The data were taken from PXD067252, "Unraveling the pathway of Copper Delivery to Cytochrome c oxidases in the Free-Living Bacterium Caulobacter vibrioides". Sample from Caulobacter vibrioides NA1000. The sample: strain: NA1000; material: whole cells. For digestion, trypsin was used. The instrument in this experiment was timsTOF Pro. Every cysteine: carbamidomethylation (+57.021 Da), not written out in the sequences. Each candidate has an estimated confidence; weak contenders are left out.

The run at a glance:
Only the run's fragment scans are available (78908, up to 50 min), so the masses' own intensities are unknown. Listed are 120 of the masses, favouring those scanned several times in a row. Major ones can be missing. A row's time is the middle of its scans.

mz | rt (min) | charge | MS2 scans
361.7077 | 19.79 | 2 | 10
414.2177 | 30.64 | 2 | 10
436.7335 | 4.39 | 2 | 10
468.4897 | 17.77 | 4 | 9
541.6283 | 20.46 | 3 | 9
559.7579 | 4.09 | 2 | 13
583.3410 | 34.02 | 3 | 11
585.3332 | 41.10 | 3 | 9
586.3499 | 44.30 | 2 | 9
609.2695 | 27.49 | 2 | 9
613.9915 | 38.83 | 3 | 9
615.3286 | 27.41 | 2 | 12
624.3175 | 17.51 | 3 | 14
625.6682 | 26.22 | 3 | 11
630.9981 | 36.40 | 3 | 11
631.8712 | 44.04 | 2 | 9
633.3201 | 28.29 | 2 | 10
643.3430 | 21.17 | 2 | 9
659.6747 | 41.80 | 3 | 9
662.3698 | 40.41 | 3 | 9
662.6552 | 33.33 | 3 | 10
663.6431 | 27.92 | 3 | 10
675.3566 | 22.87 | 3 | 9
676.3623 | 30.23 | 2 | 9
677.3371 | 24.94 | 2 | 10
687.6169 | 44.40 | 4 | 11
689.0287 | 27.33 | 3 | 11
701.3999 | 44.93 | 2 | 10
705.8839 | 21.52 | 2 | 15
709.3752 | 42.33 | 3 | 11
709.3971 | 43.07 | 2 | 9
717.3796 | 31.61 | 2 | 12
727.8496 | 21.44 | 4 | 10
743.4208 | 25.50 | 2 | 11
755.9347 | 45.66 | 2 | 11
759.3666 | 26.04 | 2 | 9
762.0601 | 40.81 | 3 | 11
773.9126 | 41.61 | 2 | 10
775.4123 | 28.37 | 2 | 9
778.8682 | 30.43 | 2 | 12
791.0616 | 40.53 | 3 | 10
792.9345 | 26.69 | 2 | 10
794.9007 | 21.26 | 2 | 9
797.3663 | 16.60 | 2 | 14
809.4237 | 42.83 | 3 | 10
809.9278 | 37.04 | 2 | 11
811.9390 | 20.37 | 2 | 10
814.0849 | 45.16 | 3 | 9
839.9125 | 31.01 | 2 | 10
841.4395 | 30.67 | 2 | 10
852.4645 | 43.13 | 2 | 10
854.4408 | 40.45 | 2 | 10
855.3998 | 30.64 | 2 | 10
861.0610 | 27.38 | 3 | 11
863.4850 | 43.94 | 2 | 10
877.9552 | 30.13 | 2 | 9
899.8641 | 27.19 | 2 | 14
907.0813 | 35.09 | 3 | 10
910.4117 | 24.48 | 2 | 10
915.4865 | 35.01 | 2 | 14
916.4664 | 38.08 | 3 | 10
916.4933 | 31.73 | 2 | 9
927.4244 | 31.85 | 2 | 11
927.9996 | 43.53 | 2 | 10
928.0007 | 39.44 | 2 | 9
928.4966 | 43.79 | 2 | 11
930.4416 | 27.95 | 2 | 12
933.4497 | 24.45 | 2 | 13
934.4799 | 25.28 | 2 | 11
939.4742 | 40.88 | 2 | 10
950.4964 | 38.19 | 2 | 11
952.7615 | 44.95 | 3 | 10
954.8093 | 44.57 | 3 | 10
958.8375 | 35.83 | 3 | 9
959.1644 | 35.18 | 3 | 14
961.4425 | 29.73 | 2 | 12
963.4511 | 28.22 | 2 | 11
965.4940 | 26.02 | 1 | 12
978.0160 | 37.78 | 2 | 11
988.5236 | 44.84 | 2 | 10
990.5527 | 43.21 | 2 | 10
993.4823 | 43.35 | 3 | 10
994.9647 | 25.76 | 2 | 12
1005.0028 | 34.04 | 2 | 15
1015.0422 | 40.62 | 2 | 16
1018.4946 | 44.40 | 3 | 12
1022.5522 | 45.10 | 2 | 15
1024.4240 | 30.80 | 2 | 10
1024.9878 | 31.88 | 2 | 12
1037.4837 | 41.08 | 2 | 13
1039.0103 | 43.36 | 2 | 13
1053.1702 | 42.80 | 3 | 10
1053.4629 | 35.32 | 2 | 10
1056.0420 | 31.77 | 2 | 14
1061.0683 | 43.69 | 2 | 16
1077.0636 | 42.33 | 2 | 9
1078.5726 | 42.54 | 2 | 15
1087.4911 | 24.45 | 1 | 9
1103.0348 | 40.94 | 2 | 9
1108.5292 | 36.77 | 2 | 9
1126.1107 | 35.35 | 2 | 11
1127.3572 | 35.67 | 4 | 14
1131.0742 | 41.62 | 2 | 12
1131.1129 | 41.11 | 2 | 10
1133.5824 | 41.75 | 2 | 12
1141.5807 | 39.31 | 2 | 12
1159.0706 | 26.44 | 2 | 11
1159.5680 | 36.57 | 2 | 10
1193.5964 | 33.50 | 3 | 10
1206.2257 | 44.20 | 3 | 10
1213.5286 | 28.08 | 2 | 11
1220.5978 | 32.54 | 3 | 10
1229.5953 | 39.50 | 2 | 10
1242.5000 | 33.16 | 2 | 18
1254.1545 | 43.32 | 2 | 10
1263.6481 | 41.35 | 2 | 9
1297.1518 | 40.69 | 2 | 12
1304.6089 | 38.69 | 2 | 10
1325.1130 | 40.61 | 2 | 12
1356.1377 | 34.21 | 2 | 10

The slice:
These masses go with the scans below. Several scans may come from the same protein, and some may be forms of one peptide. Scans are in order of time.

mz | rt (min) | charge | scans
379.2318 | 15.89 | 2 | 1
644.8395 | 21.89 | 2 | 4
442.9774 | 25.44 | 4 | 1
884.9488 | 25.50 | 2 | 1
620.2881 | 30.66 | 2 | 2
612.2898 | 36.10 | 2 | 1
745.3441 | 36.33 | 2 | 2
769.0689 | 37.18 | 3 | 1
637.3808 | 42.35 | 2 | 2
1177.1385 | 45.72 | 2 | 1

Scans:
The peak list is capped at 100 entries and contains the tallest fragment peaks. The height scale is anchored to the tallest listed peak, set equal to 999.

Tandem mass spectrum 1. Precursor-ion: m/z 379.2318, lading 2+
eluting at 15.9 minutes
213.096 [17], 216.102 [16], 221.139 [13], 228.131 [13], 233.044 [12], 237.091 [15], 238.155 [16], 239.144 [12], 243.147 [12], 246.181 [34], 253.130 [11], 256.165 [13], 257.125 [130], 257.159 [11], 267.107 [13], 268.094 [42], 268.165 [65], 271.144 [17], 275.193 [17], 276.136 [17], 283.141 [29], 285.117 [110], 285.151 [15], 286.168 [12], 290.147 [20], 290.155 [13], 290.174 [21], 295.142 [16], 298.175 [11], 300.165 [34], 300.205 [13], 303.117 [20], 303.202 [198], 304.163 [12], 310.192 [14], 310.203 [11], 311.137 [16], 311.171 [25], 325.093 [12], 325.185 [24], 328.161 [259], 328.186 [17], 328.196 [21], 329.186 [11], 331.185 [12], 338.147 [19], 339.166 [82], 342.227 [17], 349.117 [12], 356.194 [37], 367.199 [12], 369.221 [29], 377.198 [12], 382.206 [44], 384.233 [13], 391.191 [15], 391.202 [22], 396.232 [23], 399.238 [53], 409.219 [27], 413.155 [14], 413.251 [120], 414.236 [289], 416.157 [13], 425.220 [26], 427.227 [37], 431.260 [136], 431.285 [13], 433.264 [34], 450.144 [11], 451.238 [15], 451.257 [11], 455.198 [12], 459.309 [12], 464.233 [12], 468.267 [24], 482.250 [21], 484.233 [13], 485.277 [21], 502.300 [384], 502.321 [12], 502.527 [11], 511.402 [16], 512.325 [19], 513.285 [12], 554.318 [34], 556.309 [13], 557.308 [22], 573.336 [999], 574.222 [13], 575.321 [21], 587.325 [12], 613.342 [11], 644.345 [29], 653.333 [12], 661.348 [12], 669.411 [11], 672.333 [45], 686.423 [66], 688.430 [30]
Putative peptide: ALAAQGVK
Conf.: secure
Fragment ions: 573.336 (y6), 502.300 (y5), 414.236 (y4-NH3), 328.161 (internal-AAQG), 303.202 (y3), 431.260 (y4), 257.125 (internal-AQG), 413.251 (y4-H2O), 686.423 (y7), 356.194 (internal-AQGV), 246.181 (y2), 485.277 (y5-NH3), 238.155 (b3-H2O), 256.165 (b3), 556.309 (y6-NH3)

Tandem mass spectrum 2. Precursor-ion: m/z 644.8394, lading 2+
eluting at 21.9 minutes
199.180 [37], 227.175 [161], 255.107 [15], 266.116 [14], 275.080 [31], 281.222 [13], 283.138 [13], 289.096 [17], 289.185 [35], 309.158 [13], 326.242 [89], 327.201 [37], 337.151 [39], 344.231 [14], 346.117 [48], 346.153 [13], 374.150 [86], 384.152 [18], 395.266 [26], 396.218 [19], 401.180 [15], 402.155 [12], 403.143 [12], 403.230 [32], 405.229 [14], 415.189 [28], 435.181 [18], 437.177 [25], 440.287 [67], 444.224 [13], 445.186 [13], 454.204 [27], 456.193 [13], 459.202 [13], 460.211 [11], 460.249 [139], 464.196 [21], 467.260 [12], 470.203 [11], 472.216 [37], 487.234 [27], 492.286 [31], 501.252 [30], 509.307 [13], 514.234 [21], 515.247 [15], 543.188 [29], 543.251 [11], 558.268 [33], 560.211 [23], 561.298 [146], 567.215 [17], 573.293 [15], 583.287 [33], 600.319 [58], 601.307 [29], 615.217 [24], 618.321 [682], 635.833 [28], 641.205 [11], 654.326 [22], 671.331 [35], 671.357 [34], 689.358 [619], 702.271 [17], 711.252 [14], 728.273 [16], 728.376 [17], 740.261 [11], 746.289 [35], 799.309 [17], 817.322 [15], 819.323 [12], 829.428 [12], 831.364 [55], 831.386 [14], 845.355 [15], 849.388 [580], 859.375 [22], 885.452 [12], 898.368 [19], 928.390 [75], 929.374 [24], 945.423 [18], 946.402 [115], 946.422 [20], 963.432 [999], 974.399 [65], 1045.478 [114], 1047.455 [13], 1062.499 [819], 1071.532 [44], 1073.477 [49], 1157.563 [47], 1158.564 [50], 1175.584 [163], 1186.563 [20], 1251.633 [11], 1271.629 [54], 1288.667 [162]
Putative peptide: ILVNCAGTGNAAK
Conf.: secure
Fragment ions: 963.432 (y10), 1062.499 (y11), 618.321 (y7), 689.358 (y8), 849.388 (y9), 1175.584 (y12), 1288.667 (precursor), 227.175 (b2), 561.298 (y6), 460.249 (y5), 946.402 (y10-NH3), 1045.478 (y11-NH3), 326.242 (b3), 374.150 (internal-VNC), 440.287 (b4), 600.319 (b5), 1158.564 (y12-NH3), 346.117 (internal-NCA), 1157.563 (y12-H2O), 1071.532 (b11), 327.201 (internal-LVN), 199.180 (a2), 289.185 (y3), 671.357 (b6), 583.287 (b5-NH3), 403.230 (y4), 275.080 (internal-NC), 635.833 (precursor-H2O 2+), 487.234 (internal-LVNC), 654.326 (b6-NH3), 946.422 (y10-H2O M+1), 945.423 (y10-H2O), 289.096 (internal-CAG), 728.376 (b7), 445.186 (internal-VNCA), 829.428 (b8)

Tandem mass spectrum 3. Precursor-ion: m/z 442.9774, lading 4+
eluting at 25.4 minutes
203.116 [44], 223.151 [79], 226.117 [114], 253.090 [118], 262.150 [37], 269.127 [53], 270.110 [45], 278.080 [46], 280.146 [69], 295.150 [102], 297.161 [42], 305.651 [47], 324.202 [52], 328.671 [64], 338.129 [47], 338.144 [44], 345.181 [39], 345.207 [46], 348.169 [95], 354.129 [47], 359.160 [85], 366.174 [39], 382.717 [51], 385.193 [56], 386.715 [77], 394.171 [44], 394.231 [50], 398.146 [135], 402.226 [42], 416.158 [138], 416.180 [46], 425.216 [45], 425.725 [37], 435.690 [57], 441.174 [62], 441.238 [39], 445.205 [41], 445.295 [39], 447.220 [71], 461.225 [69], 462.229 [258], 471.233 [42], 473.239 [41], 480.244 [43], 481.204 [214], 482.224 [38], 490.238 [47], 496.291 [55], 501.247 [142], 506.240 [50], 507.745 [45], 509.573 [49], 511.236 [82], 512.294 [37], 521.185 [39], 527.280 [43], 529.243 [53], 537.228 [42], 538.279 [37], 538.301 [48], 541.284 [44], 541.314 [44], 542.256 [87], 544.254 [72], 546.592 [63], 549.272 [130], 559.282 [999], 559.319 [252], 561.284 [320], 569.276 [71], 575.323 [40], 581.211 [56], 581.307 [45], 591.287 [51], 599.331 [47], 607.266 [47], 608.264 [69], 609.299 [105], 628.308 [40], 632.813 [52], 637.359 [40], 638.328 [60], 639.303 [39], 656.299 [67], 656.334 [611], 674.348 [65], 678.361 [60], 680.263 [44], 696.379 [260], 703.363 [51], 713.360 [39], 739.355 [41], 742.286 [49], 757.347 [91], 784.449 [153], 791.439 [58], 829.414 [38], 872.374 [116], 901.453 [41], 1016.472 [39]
Putative peptide: ILYDHLDDKPPASER
Conf.: probable
Fragment ions: 559.282 (y5), 656.334 (y6), 462.229 (y4), 481.204 (internal-DHLD), 416.158 (internal-YDH), 542.256 (y5-NH3), 280.146 (y5 2+), 328.671 (y6 2+), 638.328 (y6-H2O), 632.813 (y11 2+), 507.745 (y9 2+), 445.205 (y4-NH3), 366.174 (internal-DHL), 639.303 (y6-NH3), 482.224 (internal-PPASE), 262.150 (y7 3+)

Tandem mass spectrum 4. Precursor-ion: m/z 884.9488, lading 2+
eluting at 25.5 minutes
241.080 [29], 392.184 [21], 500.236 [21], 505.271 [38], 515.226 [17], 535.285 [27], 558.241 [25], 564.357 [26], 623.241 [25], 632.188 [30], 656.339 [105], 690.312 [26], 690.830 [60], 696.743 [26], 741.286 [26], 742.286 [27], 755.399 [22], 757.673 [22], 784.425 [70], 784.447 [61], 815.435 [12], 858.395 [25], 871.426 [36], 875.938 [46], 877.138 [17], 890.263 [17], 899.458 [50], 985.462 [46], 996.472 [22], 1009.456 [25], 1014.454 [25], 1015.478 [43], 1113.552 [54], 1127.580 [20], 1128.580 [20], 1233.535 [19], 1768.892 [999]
Putative peptide: ILYDHLDDKPPASER
Conf.: probable
Fragment ions: 1768.892 (precursor), 656.339 (y6), 784.425 (y7), 1113.552 (b9), 899.458 (y8), 875.938 (precursor-H2O 2+), 985.462 (b8), 505.271 (b4), 755.399 (b6), 996.472 (y9-H2O), 392.184 (internal-LYD), 1128.580 (y10 M+1), 1127.580 (y10)

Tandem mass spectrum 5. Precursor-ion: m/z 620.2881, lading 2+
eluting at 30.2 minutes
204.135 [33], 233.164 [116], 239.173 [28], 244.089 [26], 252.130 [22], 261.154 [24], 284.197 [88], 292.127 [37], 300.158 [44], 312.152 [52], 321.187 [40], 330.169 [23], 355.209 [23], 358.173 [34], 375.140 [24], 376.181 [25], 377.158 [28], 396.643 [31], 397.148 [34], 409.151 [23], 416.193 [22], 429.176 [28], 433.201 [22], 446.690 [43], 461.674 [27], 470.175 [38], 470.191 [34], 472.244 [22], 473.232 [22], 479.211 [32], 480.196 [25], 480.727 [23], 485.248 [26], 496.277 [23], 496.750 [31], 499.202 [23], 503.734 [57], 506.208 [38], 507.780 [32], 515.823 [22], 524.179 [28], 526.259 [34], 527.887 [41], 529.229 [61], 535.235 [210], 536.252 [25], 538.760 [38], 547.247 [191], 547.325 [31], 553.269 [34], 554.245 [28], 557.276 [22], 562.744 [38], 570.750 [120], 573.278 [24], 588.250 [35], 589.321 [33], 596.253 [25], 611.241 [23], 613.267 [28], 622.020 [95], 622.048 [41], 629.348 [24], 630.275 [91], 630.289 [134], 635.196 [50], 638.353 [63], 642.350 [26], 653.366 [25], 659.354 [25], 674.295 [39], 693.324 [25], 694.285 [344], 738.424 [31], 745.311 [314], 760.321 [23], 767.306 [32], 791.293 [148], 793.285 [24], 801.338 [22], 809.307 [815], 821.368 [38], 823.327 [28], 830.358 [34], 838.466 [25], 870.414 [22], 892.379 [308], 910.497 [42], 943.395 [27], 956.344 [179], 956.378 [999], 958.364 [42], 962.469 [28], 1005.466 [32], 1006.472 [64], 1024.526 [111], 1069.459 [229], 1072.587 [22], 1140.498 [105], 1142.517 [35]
Putative peptide: VALFDM(+15.99)NEER
Conf.: secure
Fragment ions: 956.378 (y7), 809.307 (y6), 694.285 (y5), 745.311 (y6-CH4SO), 892.379 (y7-CH4SO), 1069.459 (y8), 535.235 (y8 2+), 547.247 (y4), 791.293 (y6-H2O), 570.750 (y9 2+), 1140.498 (y9), 284.197 (b3), 470.175 (y7-NH3 2+), 1005.466 (y8-CH4SO), 396.643 (y6-NH3 2+), 524.179 (internal-FDM(+15.99)N), 693.324 (b6), 433.201 (y3)

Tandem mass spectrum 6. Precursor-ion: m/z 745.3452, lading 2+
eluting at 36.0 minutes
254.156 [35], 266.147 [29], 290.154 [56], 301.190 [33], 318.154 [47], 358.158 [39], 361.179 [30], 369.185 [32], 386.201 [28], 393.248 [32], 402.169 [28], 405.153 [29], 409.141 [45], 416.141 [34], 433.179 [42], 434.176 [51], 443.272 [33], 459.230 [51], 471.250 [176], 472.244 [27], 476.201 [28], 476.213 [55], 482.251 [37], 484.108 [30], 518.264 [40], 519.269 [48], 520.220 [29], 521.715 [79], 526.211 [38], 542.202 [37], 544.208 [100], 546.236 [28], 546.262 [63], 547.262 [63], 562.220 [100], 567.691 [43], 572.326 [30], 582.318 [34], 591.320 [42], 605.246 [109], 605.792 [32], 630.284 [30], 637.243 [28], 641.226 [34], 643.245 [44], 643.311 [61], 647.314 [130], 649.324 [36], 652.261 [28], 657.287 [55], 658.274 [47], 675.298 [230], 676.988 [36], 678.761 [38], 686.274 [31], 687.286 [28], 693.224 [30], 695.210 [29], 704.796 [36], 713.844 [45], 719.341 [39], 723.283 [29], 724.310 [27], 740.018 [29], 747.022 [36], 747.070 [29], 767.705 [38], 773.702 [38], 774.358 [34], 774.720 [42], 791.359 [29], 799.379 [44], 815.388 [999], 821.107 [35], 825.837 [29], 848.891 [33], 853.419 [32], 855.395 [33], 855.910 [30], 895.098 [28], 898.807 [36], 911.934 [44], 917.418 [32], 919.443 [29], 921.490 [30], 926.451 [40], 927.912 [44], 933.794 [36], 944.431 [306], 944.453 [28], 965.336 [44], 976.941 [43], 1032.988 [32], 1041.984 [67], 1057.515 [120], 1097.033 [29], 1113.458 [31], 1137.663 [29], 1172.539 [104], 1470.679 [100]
Putative peptide: GM(+15.99)LDLEPLEDGER
Conf.: secure
Fragment ions: 815.388 (y7), 944.431 (y8), 675.298 (b6), 1057.515 (y9), 605.246 (y5), 1172.539 (y10), 546.262 (b5), 643.311 (y11 2+), 290.154 (a3), 476.213 (y4), 657.287 (b6-H2O), 318.154 (b3), 433.179 (b4), 518.264 (a5), 358.158 (internal-DLE), 361.179 (y3)

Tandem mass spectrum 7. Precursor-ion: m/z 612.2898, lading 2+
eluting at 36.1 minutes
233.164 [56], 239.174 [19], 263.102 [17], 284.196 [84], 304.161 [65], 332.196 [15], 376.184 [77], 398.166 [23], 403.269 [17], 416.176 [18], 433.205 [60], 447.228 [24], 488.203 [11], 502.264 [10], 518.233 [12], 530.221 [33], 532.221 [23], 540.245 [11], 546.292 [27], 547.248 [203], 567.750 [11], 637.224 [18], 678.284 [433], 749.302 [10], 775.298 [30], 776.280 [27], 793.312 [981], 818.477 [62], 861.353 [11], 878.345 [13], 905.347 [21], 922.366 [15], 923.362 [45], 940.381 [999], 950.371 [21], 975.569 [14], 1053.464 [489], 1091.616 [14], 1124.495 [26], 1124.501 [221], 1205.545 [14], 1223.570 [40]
Relative to scan 5, the neutral mass is about 16.00 Da lighter. Shared peaks include scan 5's b3, y3 and y4. Moved by the same mass: that scan's y5 to 678.284, y6 to 793.312, y7 to 940.381, y8 to 1053.464, y9 to 1124.501.
Putative peptide: VALFDMNEER
Conf.: secure
Fragment ions: 940.381 (y7), 793.312 (y6), 1053.464 (y8), 678.284 (y5), 1124.501 (y9), 547.248 (y4), 284.196 (b3), 376.184 (internal-LFD), 304.161 (y2), 433.205 (y3), 923.362 (y7-NH3), 1223.570 (precursor), 530.221 (y4-NH3), 775.298 (y6-H2O), 546.292 (b5), 776.280 (y6-NH3), 416.176 (y3-NH3), 263.102 (internal-FD), 332.196 (internal-ALF), 922.366 (y7-H2O), 518.233 (y8-H2O 2+)

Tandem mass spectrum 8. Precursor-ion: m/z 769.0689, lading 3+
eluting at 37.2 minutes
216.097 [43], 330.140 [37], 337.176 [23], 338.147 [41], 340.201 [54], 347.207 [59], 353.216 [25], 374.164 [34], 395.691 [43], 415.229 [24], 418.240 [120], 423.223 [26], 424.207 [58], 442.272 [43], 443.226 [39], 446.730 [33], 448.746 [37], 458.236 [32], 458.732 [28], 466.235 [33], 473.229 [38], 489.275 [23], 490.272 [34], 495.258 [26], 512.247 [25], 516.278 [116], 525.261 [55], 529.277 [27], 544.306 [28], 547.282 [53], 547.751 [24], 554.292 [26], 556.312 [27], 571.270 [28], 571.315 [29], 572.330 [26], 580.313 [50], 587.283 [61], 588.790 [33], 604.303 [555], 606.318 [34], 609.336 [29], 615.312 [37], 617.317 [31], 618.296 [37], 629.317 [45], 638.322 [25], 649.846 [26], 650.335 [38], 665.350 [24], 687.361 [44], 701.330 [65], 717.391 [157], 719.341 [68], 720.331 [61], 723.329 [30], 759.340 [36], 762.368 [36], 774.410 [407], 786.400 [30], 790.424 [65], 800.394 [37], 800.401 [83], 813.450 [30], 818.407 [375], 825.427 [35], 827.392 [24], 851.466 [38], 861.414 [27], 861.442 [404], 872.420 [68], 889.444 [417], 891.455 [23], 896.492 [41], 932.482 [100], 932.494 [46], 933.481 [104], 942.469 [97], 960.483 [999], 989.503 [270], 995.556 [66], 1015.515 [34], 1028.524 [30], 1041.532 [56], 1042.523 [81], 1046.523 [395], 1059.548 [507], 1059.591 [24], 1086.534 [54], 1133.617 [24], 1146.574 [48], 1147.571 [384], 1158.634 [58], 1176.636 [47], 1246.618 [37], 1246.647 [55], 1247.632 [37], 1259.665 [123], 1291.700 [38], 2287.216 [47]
Putative peptide: M(+15.99)KLDNTVAAVVTGGASGLGEATAR
Conf.: secure
Fragment ions: 960.483 (b9), 604.303 (y6), 1059.548 (b10), 889.444 (b8), 774.410 (y8), 861.442 (y9), 1046.523 (y12), 1147.571 (y13), 818.407 (b7), 989.503 (y11), 717.391 (y7), 1259.665 (b12), 418.240 (y4), 933.481 (y10 M+1), 932.482 (y10), 942.469 (b9-H2O), 1042.523 (b10-NH3), 719.341 (b6), 872.420 (b8-NH3), 995.556 (b10-CH4SO), 701.330 (b6-H2O), 587.283 (y6-NH3), 347.207 (y3), 1041.532 (b10-H2O), 1246.647 (y14), 547.282 (y5), 687.361 (b14 2+), 216.097 (internal-NT), 650.335 (b13-NH3 2+), 800.394 (b7-H2O), 615.312 (y14-NH3 2+), 618.296 (b5), 458.236 (y10-NH3 2+), 1028.524 (y12-H2O), 786.400 (b17-NH3 2+), 529.277 (y5-H2O), 495.258 (y11 2+), 649.846 (b13-H2O 2+), 554.292 (b5-CH4SO)

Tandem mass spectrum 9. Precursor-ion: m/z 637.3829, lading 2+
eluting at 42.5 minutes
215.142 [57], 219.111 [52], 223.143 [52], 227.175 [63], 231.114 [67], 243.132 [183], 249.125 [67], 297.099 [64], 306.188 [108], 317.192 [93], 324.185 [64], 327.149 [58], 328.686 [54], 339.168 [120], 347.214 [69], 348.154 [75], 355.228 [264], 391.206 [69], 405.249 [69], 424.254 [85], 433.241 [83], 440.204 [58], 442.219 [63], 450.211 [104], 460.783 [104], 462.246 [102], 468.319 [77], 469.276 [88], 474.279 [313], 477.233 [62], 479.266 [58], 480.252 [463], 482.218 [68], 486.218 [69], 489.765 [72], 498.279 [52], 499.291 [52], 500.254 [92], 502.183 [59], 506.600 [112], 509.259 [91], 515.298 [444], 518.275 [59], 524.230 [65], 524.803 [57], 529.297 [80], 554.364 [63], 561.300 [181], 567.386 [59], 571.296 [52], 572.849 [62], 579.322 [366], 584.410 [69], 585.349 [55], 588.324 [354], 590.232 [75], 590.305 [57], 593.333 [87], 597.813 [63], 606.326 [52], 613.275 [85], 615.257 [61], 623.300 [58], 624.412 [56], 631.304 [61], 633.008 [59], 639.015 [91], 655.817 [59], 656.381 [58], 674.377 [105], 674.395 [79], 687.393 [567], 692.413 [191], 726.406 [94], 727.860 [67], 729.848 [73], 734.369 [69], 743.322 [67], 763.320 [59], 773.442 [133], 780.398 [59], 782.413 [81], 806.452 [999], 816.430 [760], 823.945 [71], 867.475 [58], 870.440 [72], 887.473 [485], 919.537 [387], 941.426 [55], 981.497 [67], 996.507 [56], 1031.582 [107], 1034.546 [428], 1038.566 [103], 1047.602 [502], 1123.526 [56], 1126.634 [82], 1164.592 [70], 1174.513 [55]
Putative peptide: IIQINLVGTFR
Conf.: secure
Fragment ions: 806.452 (y7), 1047.602 (y9), 480.252 (y4), 515.298 (y9-H2O 2+), 919.537 (y8), 579.322 (y5), 355.228 (b3), 692.413 (y6), 462.246 (y4-H2O), 469.276 (internal-IQIN), 674.395 (y6-H2O), 468.319 (b4), 227.175 (b2)

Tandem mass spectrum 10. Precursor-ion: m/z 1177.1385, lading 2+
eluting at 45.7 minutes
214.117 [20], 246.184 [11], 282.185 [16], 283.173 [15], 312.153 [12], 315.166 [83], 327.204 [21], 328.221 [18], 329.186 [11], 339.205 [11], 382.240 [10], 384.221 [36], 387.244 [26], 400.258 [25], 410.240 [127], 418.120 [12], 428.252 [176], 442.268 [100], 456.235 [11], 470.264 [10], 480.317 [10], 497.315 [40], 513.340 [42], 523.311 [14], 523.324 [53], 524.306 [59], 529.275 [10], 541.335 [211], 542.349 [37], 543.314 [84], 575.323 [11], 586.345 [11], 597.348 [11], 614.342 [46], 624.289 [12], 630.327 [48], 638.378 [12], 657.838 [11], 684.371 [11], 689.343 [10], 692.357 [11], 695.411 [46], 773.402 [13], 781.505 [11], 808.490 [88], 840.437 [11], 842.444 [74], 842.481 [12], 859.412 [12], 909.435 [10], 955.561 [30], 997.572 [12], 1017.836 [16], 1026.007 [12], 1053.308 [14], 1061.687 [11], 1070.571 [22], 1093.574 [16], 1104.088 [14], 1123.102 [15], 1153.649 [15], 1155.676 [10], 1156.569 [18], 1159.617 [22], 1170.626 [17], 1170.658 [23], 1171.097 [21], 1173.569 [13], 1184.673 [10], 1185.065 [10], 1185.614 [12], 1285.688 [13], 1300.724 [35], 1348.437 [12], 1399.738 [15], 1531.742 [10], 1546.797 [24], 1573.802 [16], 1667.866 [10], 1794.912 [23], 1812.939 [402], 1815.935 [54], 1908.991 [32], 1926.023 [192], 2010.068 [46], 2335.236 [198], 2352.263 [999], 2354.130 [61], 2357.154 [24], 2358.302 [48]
Putative peptide: VNTILPGIFNTPLMNNAPEAVK
Conf.: secure
Fragment ions: 1812.939 (y17), 541.335 (b5), 1926.023 (y18), 428.252 (b4), 410.240 (b4-H2O), 442.268 (internal-NTIL), 808.490 (b8), 543.314 (y5), 315.166 (b3), 842.444 (y8), 524.306 (b5-NH3), 523.324 (b5-H2O), 630.327 (internal-PGIFNT), 614.342 (y6), 695.411 (b7), 513.340 (a5), 1908.991 (y18-NH3), 955.561 (b9), 400.258 (a4), 1170.658 (b11), 1794.912 (y17-H2O), 1070.571 (y20 2+), 214.117 (b2), 328.221 (internal-TIL), 773.402 (y14 2+), 638.378 (b6), 246.184 (y2), 529.275 (internal-PGIFN)

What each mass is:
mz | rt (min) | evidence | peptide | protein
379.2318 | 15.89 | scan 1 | ALAAQGVK | 3-hydroxyacyl CoA dehydrogenase (A0A0H3C4J0)
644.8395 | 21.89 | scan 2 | ILVNCAGTGNAAK | 3-hydroxyacyl CoA dehydrogenase (A0A0H3C4J0)
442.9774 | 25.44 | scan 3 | ILYDHLDDKPPASER | ccoS
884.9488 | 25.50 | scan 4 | ILYDHLDDKPPASER | ccoS
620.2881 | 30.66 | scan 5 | VALFDM(+15.99)NEER | 3-hydroxyacyl CoA dehydrogenase (A0A0H3C4J0)
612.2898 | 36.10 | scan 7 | VALFDMNEER | 3-hydroxyacyl CoA dehydrogenase (A0A0H3C4J0)
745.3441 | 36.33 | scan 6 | GM(+15.99)LDLEPLEDGER | 3-hydroxyacyl CoA dehydrogenase (A0A0H3C4J0)
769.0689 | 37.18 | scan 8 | M(+15.99)KLDNTVAAVVTGGASGLGEATAR | 3-hydroxyacyl CoA dehydrogenase (A0A0H3C4J0)
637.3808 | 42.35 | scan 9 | IIQINLVGTFR | 3-hydroxyacyl CoA dehydrogenase (A0A0H3C4J0)
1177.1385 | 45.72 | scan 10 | VNTILPGIFNTPLMNNAPEAVK | 3-hydroxyacyl CoA dehydrogenase (A0A0H3C4J0)

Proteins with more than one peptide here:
- Scans 1, 2, 5, 6, 7, 8, 9 and 10: 7 peptides of 3-hydroxyacyl CoA dehydrogenase (CCNA_00123, A0A0H3C4J0). These scans cover residues 1-42, 81-93, 115-125, 133-145 and 191-212 of its 260 residues.